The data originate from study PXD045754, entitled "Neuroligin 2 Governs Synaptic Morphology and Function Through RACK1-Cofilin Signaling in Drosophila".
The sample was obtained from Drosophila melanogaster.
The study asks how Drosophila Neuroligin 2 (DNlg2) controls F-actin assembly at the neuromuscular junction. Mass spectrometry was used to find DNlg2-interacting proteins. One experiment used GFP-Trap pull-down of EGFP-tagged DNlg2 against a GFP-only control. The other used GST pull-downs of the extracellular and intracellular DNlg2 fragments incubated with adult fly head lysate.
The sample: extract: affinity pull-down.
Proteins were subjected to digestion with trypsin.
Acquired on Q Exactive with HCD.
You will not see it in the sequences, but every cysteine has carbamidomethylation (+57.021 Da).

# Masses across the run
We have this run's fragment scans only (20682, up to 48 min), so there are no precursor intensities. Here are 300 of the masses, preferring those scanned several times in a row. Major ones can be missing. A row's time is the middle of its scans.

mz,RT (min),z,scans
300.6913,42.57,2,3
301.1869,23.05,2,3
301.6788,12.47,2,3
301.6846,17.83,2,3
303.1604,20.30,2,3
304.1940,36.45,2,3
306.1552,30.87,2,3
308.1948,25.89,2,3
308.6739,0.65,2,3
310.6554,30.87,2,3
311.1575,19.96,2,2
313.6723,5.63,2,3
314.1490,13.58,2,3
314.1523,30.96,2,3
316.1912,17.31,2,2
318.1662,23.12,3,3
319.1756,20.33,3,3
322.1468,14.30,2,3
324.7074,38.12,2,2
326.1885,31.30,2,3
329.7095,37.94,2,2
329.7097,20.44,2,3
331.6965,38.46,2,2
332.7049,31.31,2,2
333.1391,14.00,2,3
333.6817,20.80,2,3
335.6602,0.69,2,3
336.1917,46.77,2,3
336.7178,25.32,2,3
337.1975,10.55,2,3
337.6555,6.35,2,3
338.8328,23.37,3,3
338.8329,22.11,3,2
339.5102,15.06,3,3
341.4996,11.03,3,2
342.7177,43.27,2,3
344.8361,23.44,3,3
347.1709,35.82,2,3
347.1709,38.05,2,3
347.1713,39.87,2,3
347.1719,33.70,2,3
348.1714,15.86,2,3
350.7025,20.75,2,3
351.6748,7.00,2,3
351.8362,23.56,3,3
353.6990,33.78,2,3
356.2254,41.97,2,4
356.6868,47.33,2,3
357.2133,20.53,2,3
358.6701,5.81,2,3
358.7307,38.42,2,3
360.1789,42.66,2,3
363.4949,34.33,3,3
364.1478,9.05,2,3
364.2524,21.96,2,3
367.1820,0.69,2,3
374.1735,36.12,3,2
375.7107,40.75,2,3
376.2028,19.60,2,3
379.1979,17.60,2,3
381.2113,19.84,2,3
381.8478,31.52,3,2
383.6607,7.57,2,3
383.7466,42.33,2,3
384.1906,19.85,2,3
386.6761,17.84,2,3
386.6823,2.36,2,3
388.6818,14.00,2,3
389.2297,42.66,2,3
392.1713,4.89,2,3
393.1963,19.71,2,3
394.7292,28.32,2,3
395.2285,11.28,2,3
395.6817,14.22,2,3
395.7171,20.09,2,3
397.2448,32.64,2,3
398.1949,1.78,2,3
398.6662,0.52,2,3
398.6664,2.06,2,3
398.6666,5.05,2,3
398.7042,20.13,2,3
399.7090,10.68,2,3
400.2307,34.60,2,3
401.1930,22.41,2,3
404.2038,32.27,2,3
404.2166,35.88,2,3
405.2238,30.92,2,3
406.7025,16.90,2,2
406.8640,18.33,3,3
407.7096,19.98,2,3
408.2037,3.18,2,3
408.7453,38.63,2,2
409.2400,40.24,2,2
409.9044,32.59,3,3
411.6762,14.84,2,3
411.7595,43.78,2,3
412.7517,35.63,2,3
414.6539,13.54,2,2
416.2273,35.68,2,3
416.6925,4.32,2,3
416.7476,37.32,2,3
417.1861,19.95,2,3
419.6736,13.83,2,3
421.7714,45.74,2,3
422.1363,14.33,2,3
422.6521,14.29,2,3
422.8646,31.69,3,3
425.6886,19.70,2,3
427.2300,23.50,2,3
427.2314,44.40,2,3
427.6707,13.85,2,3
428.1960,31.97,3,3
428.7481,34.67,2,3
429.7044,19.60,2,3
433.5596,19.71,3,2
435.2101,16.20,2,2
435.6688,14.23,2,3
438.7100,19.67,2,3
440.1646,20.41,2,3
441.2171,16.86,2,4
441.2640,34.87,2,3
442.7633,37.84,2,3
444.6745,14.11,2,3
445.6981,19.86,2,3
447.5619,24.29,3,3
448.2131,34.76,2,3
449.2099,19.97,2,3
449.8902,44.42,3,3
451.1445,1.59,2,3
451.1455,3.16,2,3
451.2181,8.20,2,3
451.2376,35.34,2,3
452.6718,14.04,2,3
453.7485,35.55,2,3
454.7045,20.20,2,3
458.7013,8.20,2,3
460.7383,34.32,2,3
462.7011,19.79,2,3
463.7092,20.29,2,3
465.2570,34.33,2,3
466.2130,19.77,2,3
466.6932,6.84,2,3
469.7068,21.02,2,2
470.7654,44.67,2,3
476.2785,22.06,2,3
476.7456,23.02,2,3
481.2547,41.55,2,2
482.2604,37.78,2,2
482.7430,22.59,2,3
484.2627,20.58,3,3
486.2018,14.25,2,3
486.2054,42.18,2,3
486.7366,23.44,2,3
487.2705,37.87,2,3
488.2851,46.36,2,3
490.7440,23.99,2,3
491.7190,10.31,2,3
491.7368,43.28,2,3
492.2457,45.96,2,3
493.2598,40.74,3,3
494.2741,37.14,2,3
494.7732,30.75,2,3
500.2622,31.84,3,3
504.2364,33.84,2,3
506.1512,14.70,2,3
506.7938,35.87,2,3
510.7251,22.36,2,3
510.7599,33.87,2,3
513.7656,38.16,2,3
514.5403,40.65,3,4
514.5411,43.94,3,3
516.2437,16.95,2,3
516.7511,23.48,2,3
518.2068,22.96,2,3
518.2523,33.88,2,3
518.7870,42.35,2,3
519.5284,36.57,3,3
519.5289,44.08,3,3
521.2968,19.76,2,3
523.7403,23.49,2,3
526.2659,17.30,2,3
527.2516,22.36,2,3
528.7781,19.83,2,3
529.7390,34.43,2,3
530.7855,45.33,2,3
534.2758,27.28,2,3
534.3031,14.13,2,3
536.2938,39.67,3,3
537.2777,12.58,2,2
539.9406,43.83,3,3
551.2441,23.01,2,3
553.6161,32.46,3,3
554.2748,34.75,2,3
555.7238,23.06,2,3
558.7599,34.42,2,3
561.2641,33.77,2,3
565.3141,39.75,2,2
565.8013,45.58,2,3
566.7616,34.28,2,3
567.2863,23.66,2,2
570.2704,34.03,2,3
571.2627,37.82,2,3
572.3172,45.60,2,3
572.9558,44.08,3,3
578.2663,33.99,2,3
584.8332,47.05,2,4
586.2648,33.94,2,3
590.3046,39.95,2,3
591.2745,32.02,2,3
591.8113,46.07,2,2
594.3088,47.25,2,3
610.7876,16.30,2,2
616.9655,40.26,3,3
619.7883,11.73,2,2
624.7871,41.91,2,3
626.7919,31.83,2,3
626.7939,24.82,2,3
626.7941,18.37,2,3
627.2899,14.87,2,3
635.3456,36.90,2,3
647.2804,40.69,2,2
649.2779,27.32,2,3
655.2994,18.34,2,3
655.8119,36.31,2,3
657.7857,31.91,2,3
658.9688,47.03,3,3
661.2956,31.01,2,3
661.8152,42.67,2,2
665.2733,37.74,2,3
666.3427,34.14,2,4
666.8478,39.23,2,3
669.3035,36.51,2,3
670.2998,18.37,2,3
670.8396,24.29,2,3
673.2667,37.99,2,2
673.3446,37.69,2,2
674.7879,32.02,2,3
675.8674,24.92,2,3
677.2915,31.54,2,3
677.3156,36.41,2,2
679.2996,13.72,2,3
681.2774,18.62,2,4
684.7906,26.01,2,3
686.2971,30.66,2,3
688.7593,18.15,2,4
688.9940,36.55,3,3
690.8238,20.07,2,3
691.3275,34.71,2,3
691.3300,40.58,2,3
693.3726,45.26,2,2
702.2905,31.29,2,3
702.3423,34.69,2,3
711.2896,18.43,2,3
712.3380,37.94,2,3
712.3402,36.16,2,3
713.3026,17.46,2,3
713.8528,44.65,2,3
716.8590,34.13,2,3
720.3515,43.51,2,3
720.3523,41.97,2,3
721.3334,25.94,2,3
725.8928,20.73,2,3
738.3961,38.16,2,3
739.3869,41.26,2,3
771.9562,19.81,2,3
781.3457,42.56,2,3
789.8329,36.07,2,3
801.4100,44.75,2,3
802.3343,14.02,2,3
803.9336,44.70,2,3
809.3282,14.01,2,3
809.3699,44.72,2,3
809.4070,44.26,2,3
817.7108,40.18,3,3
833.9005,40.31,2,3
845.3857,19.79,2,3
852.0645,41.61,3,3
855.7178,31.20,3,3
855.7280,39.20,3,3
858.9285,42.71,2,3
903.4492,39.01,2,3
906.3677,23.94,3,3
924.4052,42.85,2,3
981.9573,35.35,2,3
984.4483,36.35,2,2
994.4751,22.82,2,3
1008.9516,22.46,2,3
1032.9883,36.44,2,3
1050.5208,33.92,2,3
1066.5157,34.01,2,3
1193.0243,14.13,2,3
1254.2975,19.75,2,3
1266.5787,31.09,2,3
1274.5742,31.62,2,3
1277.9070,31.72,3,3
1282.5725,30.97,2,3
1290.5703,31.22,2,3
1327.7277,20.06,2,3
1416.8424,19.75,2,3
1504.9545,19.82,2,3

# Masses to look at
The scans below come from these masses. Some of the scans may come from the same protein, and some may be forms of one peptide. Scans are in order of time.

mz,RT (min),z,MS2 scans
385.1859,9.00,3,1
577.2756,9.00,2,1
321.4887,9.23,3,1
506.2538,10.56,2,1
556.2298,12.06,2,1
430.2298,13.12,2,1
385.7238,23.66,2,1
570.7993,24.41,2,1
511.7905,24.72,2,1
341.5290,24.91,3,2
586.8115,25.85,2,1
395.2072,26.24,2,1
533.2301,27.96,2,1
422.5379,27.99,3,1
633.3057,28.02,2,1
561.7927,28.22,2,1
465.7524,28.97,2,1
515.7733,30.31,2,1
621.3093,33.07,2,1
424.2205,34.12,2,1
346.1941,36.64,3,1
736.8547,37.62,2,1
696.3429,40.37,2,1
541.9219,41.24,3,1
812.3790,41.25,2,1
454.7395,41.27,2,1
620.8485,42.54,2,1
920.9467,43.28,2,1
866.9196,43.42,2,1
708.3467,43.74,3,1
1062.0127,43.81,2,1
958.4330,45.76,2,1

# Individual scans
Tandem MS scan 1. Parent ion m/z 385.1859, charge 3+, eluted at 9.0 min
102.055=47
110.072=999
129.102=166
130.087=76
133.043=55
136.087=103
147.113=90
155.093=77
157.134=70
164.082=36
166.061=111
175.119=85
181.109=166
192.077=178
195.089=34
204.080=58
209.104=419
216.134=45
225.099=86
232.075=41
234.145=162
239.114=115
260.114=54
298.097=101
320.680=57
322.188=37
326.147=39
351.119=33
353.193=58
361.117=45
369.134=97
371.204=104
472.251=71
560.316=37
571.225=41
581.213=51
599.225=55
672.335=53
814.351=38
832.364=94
Suggested sequence: IAHCAETHSK - firm
Source protein: General odorant-binding protein 99b (Obp99b, Q9VAI6)
Assigned peaks:
mz,ion
147.11,y1
234.15,y2
371.20,y3
472.25,y4
672.34,y6
832.36,y7
322.19,b3
129.10,y1-H2O
130.09,y1-NH3
216.13,y2-H2O
353.19,y3-H2O
814.35,y7-H2O
157.13,a2
181.11,int. AH-CO
204.08,int. CA-CO
209.10,int. AH
225.10,int. HS
232.08,int. CA
239.11,int. TH
298.10,int. HC
326.15,int. THS
361.12,int. CAE
369.13,int. AHC
102.06,imm E
110.07,imm H
133.04,imm C(cam)

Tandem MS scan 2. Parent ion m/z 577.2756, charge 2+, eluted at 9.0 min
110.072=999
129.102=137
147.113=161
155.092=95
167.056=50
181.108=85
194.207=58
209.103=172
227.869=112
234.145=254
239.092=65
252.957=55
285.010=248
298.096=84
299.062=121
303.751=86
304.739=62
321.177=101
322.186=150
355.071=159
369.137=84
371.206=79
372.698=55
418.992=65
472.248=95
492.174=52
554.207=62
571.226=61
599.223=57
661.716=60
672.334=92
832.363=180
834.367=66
Same neutral mass as scan 1, at another charge and at about the same time. Recurring here: scan 1's b3, y1, y2, y3, y4, y6 and y7.
Suggested sequence: IAHCAETHSK - firm
Source protein: General odorant-binding protein 99b (Obp99b, Q9VAI6)
Assigned peaks:
mz,ion
147.11,y1
234.15,y2
371.21,y3
472.25,y4
672.33,y6
832.36,y7
322.19,b3
129.10,y1-H2O
181.11,int. AH-CO
209.10,int. AH
298.10,int. HC
369.14,int. AHC
110.07,imm H

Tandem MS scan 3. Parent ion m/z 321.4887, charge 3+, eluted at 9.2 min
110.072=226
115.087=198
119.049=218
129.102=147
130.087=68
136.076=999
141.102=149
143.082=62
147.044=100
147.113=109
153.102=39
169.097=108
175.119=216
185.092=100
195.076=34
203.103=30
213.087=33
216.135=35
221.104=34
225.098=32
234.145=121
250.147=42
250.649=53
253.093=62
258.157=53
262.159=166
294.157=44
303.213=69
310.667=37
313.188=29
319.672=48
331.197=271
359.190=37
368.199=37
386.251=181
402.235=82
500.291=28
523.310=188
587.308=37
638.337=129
Suggested sequence: VM[+15.9949]EQQPSK - tentative
Source protein: Uncharacterized protein, isoform B (Dmel\CG6324, X2JF48), if the peptide is right
Assigned peaks:
mz,ion
147.11,y1
234.15,y2
331.20,y3
587.31,y5
294.16,y5^2+
129.10,y1-H2O
130.09,y1-NH3
216.14,y2-H2O
313.19,y3-H2O

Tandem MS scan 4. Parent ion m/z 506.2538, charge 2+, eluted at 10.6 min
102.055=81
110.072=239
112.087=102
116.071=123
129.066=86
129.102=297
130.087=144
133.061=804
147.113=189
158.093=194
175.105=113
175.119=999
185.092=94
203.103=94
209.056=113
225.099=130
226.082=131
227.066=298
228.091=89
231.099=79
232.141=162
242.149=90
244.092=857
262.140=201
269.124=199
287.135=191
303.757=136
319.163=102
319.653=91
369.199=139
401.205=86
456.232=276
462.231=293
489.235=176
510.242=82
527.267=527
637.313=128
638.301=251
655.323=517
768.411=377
Suggested sequence: DQLQASHGR - firm
Source protein: Laminin subunit beta-1 (LanB1, P11046)
Assigned peaks:
mz,ion
175.12,y1
232.14,y2
369.20,y3
456.23,y4
527.27,y5
655.32,y6
768.41,y7
244.09,b2
158.09,y1-NH3
510.24,y5-NH3
637.31,y6-H2O
638.30,y6-NH3
319.16,y6-H2O^2+
319.65,y6-NH3^2+
226.08,b2-H2O
227.07,b2-NH3
225.10,int. SH
242.15,int. QL
269.12,int. QAS-H2O
287.14,int. QAS
110.07,imm H
112.09,imm R-NH3

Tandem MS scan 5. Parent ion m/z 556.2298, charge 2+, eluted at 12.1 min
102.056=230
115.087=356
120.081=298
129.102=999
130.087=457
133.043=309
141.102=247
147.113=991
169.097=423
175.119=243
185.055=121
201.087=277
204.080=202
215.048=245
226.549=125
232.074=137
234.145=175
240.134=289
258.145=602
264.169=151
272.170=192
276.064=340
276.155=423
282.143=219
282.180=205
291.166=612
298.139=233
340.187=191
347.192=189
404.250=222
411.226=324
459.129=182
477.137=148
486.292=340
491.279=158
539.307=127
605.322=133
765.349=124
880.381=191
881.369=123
Suggested sequence: ACDCNSIGSK - firm
Source protein: Laminin subunit beta-1 (LanB1, P11046)
Assigned peaks:
mz,ion
147.11,y1
234.15,y2
291.17,y3
404.25,y4
491.28,y5
605.32,y6
765.35,y7
880.38,y8
232.07,b2
129.10,y1-H2O
130.09,y1-NH3
204.08,a2
240.13,int. SIG-H2O
258.15,int. SIG
477.14,int. DCNS
133.04,imm C(cam)

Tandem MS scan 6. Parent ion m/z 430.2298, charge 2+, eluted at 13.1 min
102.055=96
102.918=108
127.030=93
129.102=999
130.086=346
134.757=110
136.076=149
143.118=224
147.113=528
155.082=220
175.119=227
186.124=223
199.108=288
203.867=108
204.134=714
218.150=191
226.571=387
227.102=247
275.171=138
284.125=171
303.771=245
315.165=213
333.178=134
Suggested sequence: unknown

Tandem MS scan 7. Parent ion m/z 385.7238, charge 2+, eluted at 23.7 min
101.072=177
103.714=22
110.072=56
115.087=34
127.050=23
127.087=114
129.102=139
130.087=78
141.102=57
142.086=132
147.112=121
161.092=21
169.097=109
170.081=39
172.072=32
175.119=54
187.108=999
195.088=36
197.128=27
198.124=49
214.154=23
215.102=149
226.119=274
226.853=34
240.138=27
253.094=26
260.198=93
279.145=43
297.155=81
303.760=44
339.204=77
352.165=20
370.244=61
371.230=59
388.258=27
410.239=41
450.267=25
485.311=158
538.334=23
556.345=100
Suggested sequence: DVAPQIK - firm
Source protein: Carnosine dipeptidase 2, isoform A (Cndp2, Q8MT58)
Assigned peaks:
mz,ion
147.11,y1
260.20,y2
388.26,y3
485.31,y4
556.35,y5
215.10,b2
129.10,y1-H2O
130.09,y1-NH3
370.24,y3-H2O
371.23,y3-NH3
187.11,a2
141.10,int. AP-CO
169.10,int. AP
198.12,int. PQ-CO
226.12,int. PQ
297.16,int. APQ
339.20,int. PQI
410.24,int. APQI
101.07,imm Q

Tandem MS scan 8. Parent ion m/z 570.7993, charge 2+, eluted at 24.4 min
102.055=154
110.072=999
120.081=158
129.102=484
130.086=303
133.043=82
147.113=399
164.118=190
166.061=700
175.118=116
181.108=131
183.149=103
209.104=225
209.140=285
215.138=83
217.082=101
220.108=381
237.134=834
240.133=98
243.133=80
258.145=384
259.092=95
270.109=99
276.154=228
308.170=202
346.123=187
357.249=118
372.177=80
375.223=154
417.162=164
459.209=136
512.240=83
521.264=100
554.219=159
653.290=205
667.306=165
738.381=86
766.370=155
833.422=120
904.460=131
Suggested sequence: VHASEELVEK - firm
Source protein: General odorant-binding protein 99b (Obp99b, Q9VAI6)
Assigned peaks:
mz,ion
147.11,y1
276.15,y2
375.22,y3
833.42,y7
904.46,y8
521.26,y9^2+
237.13,b2
308.17,b3
653.29,b6
766.37,b7
129.10,y1-H2O
130.09,y1-NH3
258.15,y2-H2O
209.14,a2
738.38,a7
181.11,int. HA-CO
209.10,int. HA
215.14,int. EL-CO
217.08,int. SE
243.13,int. EL
259.09,int. EE
346.12,int. SEE
372.18,int. EEL
417.16,int. ASEE
459.21,int. SEEL
102.06,imm E
110.07,imm H

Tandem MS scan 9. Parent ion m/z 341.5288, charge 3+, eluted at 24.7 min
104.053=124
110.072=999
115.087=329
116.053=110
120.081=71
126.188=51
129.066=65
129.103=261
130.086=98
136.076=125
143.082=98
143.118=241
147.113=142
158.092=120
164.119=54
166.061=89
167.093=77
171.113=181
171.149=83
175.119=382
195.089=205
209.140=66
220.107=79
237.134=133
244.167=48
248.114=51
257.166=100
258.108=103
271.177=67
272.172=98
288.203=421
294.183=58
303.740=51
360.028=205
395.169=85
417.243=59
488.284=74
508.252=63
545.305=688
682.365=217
Suggested sequence: AAVVHGAELR - firm
Source protein: Sodium/potassium-transporting ATPase subunit alpha (Atpalpha, P13607)
Assigned peaks:
mz,ion
175.12,y1
288.20,y2
417.24,y3
488.28,y4
545.31,y5
682.37,y6
143.08,b2
158.09,y1-NH3
271.18,y2-NH3
115.09,a2
129.07,int. GA
143.12,int. AV-CO
167.09,int. HG-CO
171.11,int. AV
195.09,int. HG
209.14,int. VH-CO
237.13,int. VH
258.11,int. GAE
395.17,int. HGAE
110.07,imm H

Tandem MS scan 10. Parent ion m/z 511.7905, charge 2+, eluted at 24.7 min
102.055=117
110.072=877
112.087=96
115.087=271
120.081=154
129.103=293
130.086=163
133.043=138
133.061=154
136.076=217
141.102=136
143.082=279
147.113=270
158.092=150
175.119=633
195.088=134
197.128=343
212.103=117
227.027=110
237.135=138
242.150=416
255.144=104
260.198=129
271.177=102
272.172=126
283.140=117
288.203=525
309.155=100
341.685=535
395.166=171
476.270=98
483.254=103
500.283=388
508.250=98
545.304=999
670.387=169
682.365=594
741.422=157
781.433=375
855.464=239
The same neutral mass as scan 9, in a different charge state and at about the same time. The peaks in common include scan 9's b2, y1, y2, y5 and y6.
Suggested sequence: AAVVHGAELR - firm
Source protein: Sodium/potassium-transporting ATPase subunit alpha (Atpalpha, P13607)
Assigned peaks:
mz,ion
175.12,y1
288.20,y2
545.30,y5
682.37,y6
341.69,y6^2+
781.43,y7
476.27,y9^2+
143.08,b2
242.15,b3
158.09,y1-NH3
271.18,y2-NH3
115.09,a2
195.09,int. HG
237.14,int. VH
395.17,int. HGAE
102.06,imm E
110.07,imm H
112.09,imm R-NH3

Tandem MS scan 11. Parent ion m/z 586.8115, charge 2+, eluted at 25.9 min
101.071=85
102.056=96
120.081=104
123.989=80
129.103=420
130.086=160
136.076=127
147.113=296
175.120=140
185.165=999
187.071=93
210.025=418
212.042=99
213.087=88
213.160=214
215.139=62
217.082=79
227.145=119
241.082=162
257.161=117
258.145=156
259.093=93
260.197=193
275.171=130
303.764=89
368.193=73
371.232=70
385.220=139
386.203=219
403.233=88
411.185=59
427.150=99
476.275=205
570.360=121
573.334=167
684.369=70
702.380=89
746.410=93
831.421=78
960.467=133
Suggested sequence: VIEEEGLQQK - firm
Source protein: Alanine--glyoxylate aminotransferase 2-like (CG8745, Q9VU95)
Assigned peaks:
mz,ion
147.11,y1
275.17,y2
403.23,y3
573.33,y5
702.38,y6
831.42,y7
960.47,y8
213.16,b2
129.10,y1-H2O
130.09,y1-NH3
257.16,y2-H2O
258.15,y2-NH3
385.22,y3-H2O
386.20,y3-NH3
684.37,y6-H2O
185.17,a2
187.07,int. EG
241.08,int. EE-H2O
259.09,int. EE
101.07,imm Q
102.06,imm E

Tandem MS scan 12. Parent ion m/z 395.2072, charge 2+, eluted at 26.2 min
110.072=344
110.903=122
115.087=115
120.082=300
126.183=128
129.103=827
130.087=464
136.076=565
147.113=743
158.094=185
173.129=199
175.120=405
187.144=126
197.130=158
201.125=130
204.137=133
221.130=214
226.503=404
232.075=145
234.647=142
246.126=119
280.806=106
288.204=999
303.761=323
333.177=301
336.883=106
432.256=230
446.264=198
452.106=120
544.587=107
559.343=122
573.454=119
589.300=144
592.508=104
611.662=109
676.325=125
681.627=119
Suggested sequence: LSDADLR - speculative; else LSDADIR - speculative
Mass alone cannot separate the I and L versions.
Source protein: Probable cytochrome P450 4d20 (Cyp4d20, Q9W011), if the peptide is right
Assigned peaks for the first candidate:
mz,ion
175.12,y1
288.20,y2
589.30,y5
676.33,y6
201.13,b2
158.09,y1-NH3
173.13,a2

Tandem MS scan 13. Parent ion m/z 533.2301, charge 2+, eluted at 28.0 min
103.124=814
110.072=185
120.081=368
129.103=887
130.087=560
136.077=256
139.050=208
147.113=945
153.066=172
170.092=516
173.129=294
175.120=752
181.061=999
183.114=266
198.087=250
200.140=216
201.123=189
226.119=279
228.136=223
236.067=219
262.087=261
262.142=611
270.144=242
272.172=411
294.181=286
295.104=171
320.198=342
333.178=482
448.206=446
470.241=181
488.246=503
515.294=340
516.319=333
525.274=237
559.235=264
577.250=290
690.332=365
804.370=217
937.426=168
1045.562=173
Suggested sequence: NM[+15.9949]NLEDADK - firm
Source protein: Proteasome subunit beta type-1 (Prosbeta6, P40304)
Assigned peaks:
mz,ion
147.11,y1
262.14,y2
333.18,y3
448.21,y4
577.25,y5
690.33,y6
804.37,y7
262.09,b2
129.10,y1-H2O
130.09,y1-NH3
559.24,y5-H2O
198.09,b2-CH4SO

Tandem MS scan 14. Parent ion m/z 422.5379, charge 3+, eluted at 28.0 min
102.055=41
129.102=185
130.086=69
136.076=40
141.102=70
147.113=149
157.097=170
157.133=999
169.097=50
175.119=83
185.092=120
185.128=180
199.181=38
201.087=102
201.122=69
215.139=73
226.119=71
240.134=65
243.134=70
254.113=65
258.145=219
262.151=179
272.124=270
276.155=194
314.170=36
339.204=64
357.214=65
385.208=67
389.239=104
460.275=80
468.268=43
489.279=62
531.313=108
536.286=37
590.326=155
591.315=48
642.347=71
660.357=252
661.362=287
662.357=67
Suggested sequence: VCDVMAKWEK - fair
Assigned peaks:
mz,ion
147.11,y1
276.16,y2
590.33,y4
661.36,y5
129.10,y1-H2O
130.09,y1-NH3
258.15,y2-H2O
102.06,imm E

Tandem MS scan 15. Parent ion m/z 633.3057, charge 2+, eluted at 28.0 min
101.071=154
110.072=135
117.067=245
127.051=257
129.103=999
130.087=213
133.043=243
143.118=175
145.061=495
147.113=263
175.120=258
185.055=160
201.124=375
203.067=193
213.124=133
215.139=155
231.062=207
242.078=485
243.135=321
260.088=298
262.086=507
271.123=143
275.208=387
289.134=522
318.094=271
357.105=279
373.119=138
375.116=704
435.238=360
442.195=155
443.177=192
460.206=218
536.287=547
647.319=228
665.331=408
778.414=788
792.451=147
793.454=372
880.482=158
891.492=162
Suggested sequence: GSDDILETCKK - firm
Source protein: GH08937p (ND-24, Q7JYN2)
Assigned peaks:
mz,ion
147.11,y1
275.21,y2
435.24,y3
536.29,y4
665.33,y5
778.41,y6
891.49,y7
145.06,b2
260.09,b3
375.12,b4
129.10,y1-H2O
130.09,y1-NH3
647.32,y5-H2O
127.05,b2-H2O
242.08,b3-H2O
357.11,b4-H2O
117.07,a2
185.06,int. SD-H2O
203.07,int. SD
215.14,int. LE-CO
231.06,int. DD
243.14,int. LE
262.09,int. TC
289.13,int. CK
318.09,int. SDD
133.04,imm C(cam)

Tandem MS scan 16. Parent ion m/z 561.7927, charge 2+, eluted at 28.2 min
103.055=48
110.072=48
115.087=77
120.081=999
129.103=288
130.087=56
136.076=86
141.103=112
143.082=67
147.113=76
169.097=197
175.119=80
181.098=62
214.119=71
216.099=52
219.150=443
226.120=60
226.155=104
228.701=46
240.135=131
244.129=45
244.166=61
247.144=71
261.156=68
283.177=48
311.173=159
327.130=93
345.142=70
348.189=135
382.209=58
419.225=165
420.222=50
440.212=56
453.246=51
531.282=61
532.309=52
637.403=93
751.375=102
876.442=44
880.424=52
Suggested sequence: FVENTIASNK - firm
Source protein: Glutaredoxin-2, mitochondrial (Grx1, Q9VVT6)
Assigned peaks:
mz,ion
147.11,y1
261.16,y2
348.19,y3
419.23,y4
532.31,y5
876.44,y8
247.14,b2
129.10,y1-H2O
130.09,y1-NH3
244.13,y2-NH3
219.15,a2
216.10,int. NT
327.13,int. ENT-H2O
345.14,int. ENT
120.08,imm F
Likely also present: AAAPAAAAPAPAAAAPAVAKPAPKPK (4+, m/z 562.58): b2 143.08, b3 214.12, y2 244.17, b4 311.17, b5 382.21, b6 453.25, y6 637.40

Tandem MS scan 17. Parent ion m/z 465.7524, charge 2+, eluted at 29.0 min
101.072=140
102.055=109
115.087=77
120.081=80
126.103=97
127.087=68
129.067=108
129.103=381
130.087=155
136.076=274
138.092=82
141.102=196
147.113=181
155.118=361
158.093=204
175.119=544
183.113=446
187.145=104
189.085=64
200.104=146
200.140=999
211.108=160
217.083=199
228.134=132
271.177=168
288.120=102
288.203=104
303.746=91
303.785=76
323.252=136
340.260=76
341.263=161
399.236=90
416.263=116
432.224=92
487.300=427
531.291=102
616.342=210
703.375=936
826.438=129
Suggested sequence: NISAEQLR - good
Source protein: Hyls1 centriolar and ciliogenesis associated (Hyls1, B7YZW2)
Assigned peaks:
mz,ion
175.12,y1
288.20,y2
416.26,y3
616.34,y5
703.38,y6
228.13,b2
158.09,y1-NH3
271.18,y2-NH3
399.24,y3-NH3
211.11,b2-NH3
200.14,a2
288.12,int. SAE
101.07,imm Q
102.06,imm E

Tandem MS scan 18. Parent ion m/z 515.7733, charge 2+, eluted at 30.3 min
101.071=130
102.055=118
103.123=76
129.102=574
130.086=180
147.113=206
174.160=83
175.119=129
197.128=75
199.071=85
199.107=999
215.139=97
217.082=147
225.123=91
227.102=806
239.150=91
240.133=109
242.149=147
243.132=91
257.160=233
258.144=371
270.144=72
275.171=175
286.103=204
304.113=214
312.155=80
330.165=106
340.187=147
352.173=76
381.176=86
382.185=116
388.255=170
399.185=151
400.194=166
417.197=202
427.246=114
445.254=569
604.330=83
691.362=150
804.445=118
Suggested sequence: PELSSELQK - firm
Source protein: Carnosine dipeptidase 2, isoform A (Cndp2, Q8MT58)
Assigned peaks:
mz,ion
147.11,y1
275.17,y2
388.26,y3
604.33,y5
691.36,y6
804.45,y7
227.10,b2
340.19,b3
129.10,y1-H2O
130.09,y1-NH3
257.16,y2-H2O
258.14,y2-NH3
199.11,a2
199.07,int. SE-H2O
215.14,int. EL-CO
217.08,int. SE
225.12,int. EL-H2O
242.15,int. LQ
243.13,int. EL
286.10,int. SSE-H2O
304.11,int. SSE
312.16,int. ELS-H2O
330.17,int. ELS
417.20,int. ELSS
101.07,imm Q
102.06,imm E

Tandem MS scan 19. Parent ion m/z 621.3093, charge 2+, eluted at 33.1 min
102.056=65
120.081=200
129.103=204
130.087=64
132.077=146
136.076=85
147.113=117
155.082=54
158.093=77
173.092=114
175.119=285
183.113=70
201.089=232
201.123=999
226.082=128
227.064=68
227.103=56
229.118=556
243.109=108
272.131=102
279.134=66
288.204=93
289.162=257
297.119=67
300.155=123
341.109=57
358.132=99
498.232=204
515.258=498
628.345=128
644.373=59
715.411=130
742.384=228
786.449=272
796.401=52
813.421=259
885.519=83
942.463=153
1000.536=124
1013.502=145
Suggested sequence: DLAEANLPENR - firm
Source protein: Purple acid phosphatase (Dmel\CG1637, Q9VZ58)
Assigned peaks:
mz,ion
175.12,y1
289.16,y2
515.26,y4
628.35,y5
742.38,y6
813.42,y7
942.46,y8
1013.50,y9
229.12,b2
300.16,b3
158.09,y1-NH3
498.23,y4-NH3
796.40,y7-NH3
201.12,a2
173.09,int. AE-CO
201.09,int. AE
227.10,int. PE
102.06,imm E
Likely also present: NQDVAAVQEIR (2+, m/z 621.83): b2 243.11, y2 288.20, y5 644.37, y6 715.41, y7 786.45, y8 885.52, y9 1000.54

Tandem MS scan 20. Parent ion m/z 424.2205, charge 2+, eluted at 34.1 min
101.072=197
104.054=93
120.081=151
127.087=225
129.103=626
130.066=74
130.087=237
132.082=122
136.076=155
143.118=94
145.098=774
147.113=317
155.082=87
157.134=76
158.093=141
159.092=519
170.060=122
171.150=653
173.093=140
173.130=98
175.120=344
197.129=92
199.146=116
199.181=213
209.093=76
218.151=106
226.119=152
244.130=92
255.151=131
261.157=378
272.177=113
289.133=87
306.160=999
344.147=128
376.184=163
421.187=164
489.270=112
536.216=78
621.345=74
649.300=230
Suggested sequence: VVLDDMR - good
Source protein: Peroxin-19 (CG5325-RA, H0RND5)
Assigned peaks:
mz,ion
175.12,y1
306.16,y2
421.19,y3
536.22,y4
649.30,y5
199.15,b2
158.09,y1-NH3
289.13,y2-NH3
171.15,a2
344.15,int. LDD
104.05,imm M

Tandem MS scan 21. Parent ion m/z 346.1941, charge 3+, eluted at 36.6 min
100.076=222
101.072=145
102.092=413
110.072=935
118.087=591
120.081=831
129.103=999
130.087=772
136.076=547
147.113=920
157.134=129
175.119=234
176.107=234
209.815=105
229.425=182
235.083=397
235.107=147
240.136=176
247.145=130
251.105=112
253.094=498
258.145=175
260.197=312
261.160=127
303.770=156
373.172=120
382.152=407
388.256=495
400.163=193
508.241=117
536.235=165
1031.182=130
Suggested sequence: KEDYIGALK - firm
Source protein: Carnosine dipeptidase 2, isoform A (Cndp2, Q8MT58)
Assigned peaks:
mz,ion
147.11,y1
260.20,y2
388.26,y4
258.15,b2
373.17,b3
536.24,b4
129.10,y1-H2O
130.09,y1-NH3
240.14,b2-H2O
508.24,a4
136.08,imm Y

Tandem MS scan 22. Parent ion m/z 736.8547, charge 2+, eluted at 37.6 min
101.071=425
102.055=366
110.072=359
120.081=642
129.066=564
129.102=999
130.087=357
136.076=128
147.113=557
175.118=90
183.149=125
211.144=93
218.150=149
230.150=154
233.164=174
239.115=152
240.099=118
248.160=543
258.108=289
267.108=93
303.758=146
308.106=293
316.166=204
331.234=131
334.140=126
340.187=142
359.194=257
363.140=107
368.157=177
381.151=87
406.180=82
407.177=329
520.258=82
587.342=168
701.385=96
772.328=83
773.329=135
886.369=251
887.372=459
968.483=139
Suggested sequence: GAEFTHENPLETK - firm
Source protein: Sodium/potassium-transporting ATPase subunit alpha (Atpalpha, P13607)
Assigned peaks:
mz,ion
147.11,y1
248.16,y2
587.34,y5
701.39,y6
129.07,b2
258.11,b3
772.33,b7
886.37,b8
129.10,y1-H2O
130.09,y1-NH3
230.15,y2-H2O
359.19,y3-H2O
240.10,b3-H2O
101.07,a2
183.15,int. PL-CO
211.14,int. PL
239.12,int. TH
267.11,int. HE
340.19,int. PLE
363.14,int. HEN-H2O
368.16,int. THE
381.15,int. HEN
102.06,imm E
110.07,imm H
120.08,imm F

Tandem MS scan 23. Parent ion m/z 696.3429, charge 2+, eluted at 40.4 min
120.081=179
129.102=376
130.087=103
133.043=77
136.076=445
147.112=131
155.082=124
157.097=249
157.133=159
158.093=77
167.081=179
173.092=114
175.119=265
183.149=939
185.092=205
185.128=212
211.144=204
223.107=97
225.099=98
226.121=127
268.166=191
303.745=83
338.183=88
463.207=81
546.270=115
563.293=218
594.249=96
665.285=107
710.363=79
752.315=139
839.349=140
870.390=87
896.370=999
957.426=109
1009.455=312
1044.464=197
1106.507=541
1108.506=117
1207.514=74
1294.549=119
Suggested sequence: ATIPIGSSAMCAGR - firm
Source protein: Chitin-binding type-2 domain-containing protein (Dmel\CG34220, A8DY89)
Assigned peaks:
mz,ion
175.12,y1
463.21,y4
594.25,y5
665.29,y6
752.32,y7
839.35,y8
896.37,y9
1009.46,y10
1106.51,y11
173.09,b2
158.09,y1-NH3
155.08,b2-H2O
268.17,b3-H2O
133.04,imm C(cam)

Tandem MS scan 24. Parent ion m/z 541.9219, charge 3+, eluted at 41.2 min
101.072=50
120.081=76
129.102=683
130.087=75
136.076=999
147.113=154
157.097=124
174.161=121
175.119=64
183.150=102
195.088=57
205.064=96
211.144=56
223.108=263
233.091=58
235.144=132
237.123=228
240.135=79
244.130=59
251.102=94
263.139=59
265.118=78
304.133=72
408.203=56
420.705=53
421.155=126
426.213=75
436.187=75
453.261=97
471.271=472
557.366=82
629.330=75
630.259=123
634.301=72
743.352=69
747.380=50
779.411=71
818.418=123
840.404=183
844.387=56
Suggested sequence: GVVYSYDPIGHCEK - good
Source protein: Proteasome subunit beta type-1 (Prosbeta6, P40304)
Assigned peaks:
mz,ion
147.11,y1
436.19,y3
743.35,y6
840.40,y7
420.71,y7^2+
157.10,b2
130.09,y1-NH3
129.10,a2
183.15,int. PI-CO
195.09,int. GH
211.14,int. PI
223.11,int. YS-CO
233.09,int. YS-H2O
235.14,int. VY-CO
251.10,int. YS
263.14,int. VY
136.08,imm Y

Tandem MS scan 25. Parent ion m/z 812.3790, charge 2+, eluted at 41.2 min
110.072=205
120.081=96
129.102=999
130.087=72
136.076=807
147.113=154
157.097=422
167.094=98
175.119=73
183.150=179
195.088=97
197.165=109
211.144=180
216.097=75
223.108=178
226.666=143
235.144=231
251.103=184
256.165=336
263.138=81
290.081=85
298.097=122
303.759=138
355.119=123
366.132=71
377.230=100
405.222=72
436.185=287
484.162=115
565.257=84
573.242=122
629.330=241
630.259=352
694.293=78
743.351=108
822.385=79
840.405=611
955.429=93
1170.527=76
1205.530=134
Same neutral mass as scan 24, at another charge and at about the same time. Recurring here: that scan's b2, y1, y3, y6 and y7.
Suggested sequence: GVVYSYDPIGHCEK - firm
Source protein: Proteasome subunit beta type-1 (Prosbeta6, P40304)
Assigned peaks:
mz,ion
147.11,y1
436.19,y3
573.24,y4
630.26,y5
743.35,y6
840.41,y7
955.43,y8
1205.53,y10
157.10,b2
256.17,b3
130.09,y1-NH3
822.39,y7-H2O
129.10,a2
167.09,int. GH-CO
183.15,int. PI-CO
195.09,int. GH
211.14,int. PI
223.11,int. YS-CO
235.14,int. VY-CO
251.10,int. YS
263.14,int. VY
290.08,int. CE
298.10,int. HC
355.12,int. GHC
366.13,int. SYD
405.22,int. PIGH
484.16,int. GHCE
565.26,int. PIGHC
694.29,int. PIGHCE
110.07,imm H
136.08,imm Y

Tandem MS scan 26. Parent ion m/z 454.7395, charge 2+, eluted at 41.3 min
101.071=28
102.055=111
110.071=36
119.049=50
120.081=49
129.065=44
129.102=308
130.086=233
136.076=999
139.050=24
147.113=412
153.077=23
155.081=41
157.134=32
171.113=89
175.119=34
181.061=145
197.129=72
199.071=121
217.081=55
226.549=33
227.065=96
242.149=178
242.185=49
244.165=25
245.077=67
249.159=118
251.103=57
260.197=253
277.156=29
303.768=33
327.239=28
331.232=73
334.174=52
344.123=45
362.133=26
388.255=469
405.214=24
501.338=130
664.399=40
Relative to scan 21, this peptide measures about 128.10 Da lighter. Shared peaks include that scan's y1, y2 and y4. Moved by the same mass: that scan's b3 to 245.08 (b2 here).
Suggested sequence: EDYIGALK - firm
Source protein: Carnosine dipeptidase 2, isoform A (Cndp2, Q8MT58)
Assigned peaks:
mz,ion
147.11,y1
260.20,y2
331.23,y3
388.26,y4
501.34,y5
664.40,y6
245.08,b2
129.10,y1-H2O
130.09,y1-NH3
242.19,y2-H2O
227.07,b2-H2O
102.06,a1
217.08,a2
101.07,int. GA-CO
129.07,int. GA
171.11,int. IG
242.15,int. IGA
249.16,int. YI-CO
277.16,int. YI
334.17,int. YIG
405.21,int. YIGA
136.08,imm Y

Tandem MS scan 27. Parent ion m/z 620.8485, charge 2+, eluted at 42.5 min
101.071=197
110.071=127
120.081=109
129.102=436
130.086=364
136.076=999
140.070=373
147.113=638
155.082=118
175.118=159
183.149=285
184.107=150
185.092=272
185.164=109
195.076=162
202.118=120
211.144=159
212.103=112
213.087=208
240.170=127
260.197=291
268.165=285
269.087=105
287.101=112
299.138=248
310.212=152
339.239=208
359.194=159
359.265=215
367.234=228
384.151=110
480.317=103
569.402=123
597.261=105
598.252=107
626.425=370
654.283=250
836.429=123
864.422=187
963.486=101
Suggested sequence: QTGDNVGPIVIK - good
Source protein: CDGSH iron-sulfur domain protein (Cisd, Q9VAM6)
Assigned peaks:
mz,ion
147.11,y1
260.20,y2
359.27,y3
569.40,y5
626.43,y6
129.10,y1-H2O
130.09,y1-NH3
212.10,b2-H2O
213.09,b2-NH3
384.15,b4-H2O
597.26,b6-H2O
598.25,b6-NH3
654.28,b7-H2O
864.42,b9-H2O
963.49,b10-H2O
101.07,a1
202.12,a2
268.17,int. GPI
287.10,int. GDN
310.21,int. PIV
367.23,int. VGPI

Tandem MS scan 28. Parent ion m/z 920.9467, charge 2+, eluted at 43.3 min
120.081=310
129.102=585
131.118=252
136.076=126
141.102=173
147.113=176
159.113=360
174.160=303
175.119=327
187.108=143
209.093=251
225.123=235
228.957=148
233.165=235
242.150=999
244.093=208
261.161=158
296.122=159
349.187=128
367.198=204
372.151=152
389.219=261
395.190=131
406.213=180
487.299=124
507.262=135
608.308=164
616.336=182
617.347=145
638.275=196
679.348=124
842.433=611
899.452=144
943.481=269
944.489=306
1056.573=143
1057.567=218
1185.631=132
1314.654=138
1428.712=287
Suggested sequence: EPSVNEQ[+0.9840]LTPEEALQR - firm
Source protein: Large ribosomal subunit protein mL41 (mRpL41, Q7JZM8)
Assigned peaks:
mz,ion
175.12,y1
487.30,y4
616.34,y5
842.43,y7
943.48,y8
1056.57,y9
1185.63,y10
1314.65,y11
1428.71,y12
209.09,b2-H2O
296.12,b3-H2O
395.19,b4-H2O
638.28,b6-H2O
944.49,y8 13C

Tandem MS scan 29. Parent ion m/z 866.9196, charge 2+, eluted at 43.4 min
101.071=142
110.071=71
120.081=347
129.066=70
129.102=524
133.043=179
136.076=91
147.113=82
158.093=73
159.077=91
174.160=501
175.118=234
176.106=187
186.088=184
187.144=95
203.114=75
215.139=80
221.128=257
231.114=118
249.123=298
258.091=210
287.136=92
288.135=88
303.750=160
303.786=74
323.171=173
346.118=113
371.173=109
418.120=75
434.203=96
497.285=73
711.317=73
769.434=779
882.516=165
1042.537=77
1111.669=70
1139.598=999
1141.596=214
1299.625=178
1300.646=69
Suggested sequence: FTGQCPCLPNVQGVR - firm
Source protein: Laminin subunit beta-1 (LanB1, P11046)
Assigned peaks:
mz,ion
175.12,y1
769.43,y7
882.52,y8
1042.54,y9
1139.60,y10
1299.63,y11
249.12,b2
434.20,b4
158.09,y1-NH3
231.11,b2-H2O
288.14,b3-H2O
221.13,a2
159.08,int. TG
186.09,int. GQ
258.09,int. CP
287.14,int. TGQ
346.12,int. GQC
371.17,int. PCL
418.12,int. CPC
101.07,imm Q
120.08,imm F
133.04,imm C(cam)

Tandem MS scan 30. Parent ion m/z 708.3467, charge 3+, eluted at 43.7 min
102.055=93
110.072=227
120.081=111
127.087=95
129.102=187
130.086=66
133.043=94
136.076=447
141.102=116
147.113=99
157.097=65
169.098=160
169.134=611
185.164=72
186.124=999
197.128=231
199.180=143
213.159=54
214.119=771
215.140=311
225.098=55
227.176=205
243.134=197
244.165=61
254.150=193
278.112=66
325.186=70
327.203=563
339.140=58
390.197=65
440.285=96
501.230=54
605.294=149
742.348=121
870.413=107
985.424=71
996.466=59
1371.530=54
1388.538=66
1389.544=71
Suggested sequence: NVILVPVGACDDGAHSQNEK - firm
Source protein: Carnosine dipeptidase 2, isoform A (Cndp2, Q8MT58)
Assigned peaks:
mz,ion
147.11,y1
390.20,y3
605.29,y5
742.35,y6
870.41,y8
985.42,y9
1388.54,y13
214.12,b2
327.20,b3
440.29,b4
129.10,y1-H2O
130.09,y1-NH3
501.23,y4-NH3
1371.53,y13-NH3
996.47,y19-NH3^2+
186.12,a2
157.10,int. VG
169.13,int. VP-CO
185.16,int. VI-CO
197.13,int. VP
199.18,int. IL-CO
213.16,int. VI
225.10,int. HS
227.18,int. IL
254.15,int. PVG
325.19,int. PVGA
102.06,imm E
110.07,imm H
133.04,imm C(cam)
1389.54,y13 13C

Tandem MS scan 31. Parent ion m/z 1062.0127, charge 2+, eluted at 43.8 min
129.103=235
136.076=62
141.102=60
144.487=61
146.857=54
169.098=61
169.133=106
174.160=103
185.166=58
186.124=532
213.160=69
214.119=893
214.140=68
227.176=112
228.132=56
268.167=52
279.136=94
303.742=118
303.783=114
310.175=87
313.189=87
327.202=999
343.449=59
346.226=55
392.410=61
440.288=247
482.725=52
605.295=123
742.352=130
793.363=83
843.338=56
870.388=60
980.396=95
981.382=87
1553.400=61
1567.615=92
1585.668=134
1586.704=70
Same neutral mass as scan 30, in a different charge state and at about the same time. Shared peaks include scan 30's b2, b3, b4, y5 and y6.
Suggested sequence: NVILVPVGACDDGAHSQNEK - good
Source protein: Carnosine dipeptidase 2, isoform A (Cndp2, Q8MT58)
Assigned peaks:
mz,ion
605.30,y5
742.35,y6
214.12,b2
327.20,b3
440.29,b4
129.10,y1-H2O
310.18,b3-NH3
186.12,a2
185.17,int. VI-CO
213.16,int. VI
227.18,int. IL

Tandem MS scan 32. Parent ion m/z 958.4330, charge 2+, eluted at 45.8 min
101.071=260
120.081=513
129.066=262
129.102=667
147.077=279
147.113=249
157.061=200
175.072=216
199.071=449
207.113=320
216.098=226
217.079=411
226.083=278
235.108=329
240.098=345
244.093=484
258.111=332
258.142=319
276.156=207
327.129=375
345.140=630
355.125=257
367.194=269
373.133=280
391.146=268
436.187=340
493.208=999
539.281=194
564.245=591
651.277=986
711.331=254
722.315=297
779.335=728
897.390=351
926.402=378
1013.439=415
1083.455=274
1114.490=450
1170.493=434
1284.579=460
Suggested sequence: SSSEQIGLTSFGASAGCEK - good
Source protein: RE74144p (Jon65Aiv, Q8SYB5)
Assigned peaks:
mz,ion
147.11,y1
276.16,y2
436.19,y3
493.21,y4
564.25,y5
651.28,y6
722.32,y7
779.34,y8
926.40,y9
1013.44,y10
1114.49,y11
1284.58,y13
175.07,b2
391.15,b4
129.10,y1-H2O
258.14,y2-H2O
157.06,b2-H2O
244.09,b3-H2O
373.13,b4-H2O
147.08,a2
129.07,int. GA
207.11,int. SF-CO
216.10,int. GAS
235.11,int. SF
240.10,int. EQ-H2O
258.11,int. EQ
327.13,int. SEQ-H2O
345.14,int. SEQ
101.07,imm Q
120.08,imm F

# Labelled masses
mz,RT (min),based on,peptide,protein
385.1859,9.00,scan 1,IAHCAETHSK,Obp99b
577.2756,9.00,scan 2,IAHCAETHSK,Obp99b
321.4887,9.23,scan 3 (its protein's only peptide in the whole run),VM[+15.9949]EQQPSK (only a guess),"Uncharacterized protein, isoform B (X2JF48), if the peptide is right (rests on one peptide)"
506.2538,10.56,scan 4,DQLQASHGR,LanB1
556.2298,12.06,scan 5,ACDCNSIGSK,LanB1
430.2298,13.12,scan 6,no label,-
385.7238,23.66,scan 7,DVAPQIK,Cndp2
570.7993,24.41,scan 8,VHASEELVEK,Obp99b
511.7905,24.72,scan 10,AAVVHGAELR,Atpalpha
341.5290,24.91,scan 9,AAVVHGAELR,Atpalpha
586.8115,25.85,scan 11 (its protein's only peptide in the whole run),VIEEEGLQQK,CG8745 (rests on one peptide)
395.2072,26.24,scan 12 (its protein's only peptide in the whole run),LSDADLR (only a guess),"Cyp4d20, if the peptide is right (rests on one peptide)"
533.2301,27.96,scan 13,NM[+15.9949]NLEDADK,Prosbeta6
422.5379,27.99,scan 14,VCDVMAKWEK (uncertain),-
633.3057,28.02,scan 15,GSDDILETCKK,ND-24
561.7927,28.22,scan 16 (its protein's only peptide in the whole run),FVENTIASNK,Grx1 (rests on one peptide)
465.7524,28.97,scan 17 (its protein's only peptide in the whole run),NISAEQLR,Hyls1 (rests on one peptide)
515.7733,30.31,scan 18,PELSSELQK,Cndp2
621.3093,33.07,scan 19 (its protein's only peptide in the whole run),DLAEANLPENR,Purple acid phosphatase (Q9VZ58) (rests on one peptide)
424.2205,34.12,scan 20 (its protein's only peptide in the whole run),VVLDDMR,Peroxin-19 (H0RND5) (rests on one peptide)
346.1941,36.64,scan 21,KEDYIGALK,Cndp2
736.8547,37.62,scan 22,GAEFTHENPLETK,Atpalpha
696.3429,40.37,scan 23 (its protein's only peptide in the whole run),ATIPIGSSAMCAGR,Chitin-binding type-2 domain-containing protein (A8DY89) (rests on one peptide)
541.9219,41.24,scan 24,GVVYSYDPIGHCEK,Prosbeta6
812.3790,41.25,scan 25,GVVYSYDPIGHCEK,Prosbeta6
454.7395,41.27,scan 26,EDYIGALK,Cndp2
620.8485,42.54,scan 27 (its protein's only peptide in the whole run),QTGDNVGPIVIK,Cisd (rests on one peptide)
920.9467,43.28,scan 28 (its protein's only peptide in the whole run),EPSVNEQ[+0.9840]LTPEEALQR,mRpL41 (rests on one peptide)
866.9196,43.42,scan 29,FTGQCPCLPNVQGVR,LanB1
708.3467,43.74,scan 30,NVILVPVGACDDGAHSQNEK,Cndp2
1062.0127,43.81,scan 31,NVILVPVGACDDGAHSQNEK,Cndp2
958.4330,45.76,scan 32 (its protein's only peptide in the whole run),SSSEQIGLTSFGASAGCEK,Jon65Aiv (rests on one peptide)

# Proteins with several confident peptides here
- Scans 1, 2 and 8: 2 peptides of General odorant-binding protein 99b (Obp99b, Q9VAI6). These scans cover residues 44-53 and 111-120 of its 149 residues.
- Scans 4, 5 and 29: 3 peptides of Laminin subunit beta-1 (LanB1, P11046). These scans cover residues 836-845, 1060-1074 and 1266-1274 of its 1788 residues.
- Scans 7, 18, 21, 26, 30 and 31: 5 peptides of Carnosine dipeptidase 2, isoform A (Cndp2, Q8MT58). These scans cover residues 2-10, 19-27, 269-275 and 436-455 of its 478 residues.
- Scans 9, 10 and 22: 2 peptides of Sodium/potassium-transporting ATPase subunit alpha (Atpalpha, P13607). These scans cover residues 246-258 and 680-689 of its 1041 residues.
- Scans 13, 24 and 25: 2 peptides of Proteasome subunit beta type-1 (Prosbeta6, P40304). These scans cover residues 139-152 and 177-185 of its 235 residues.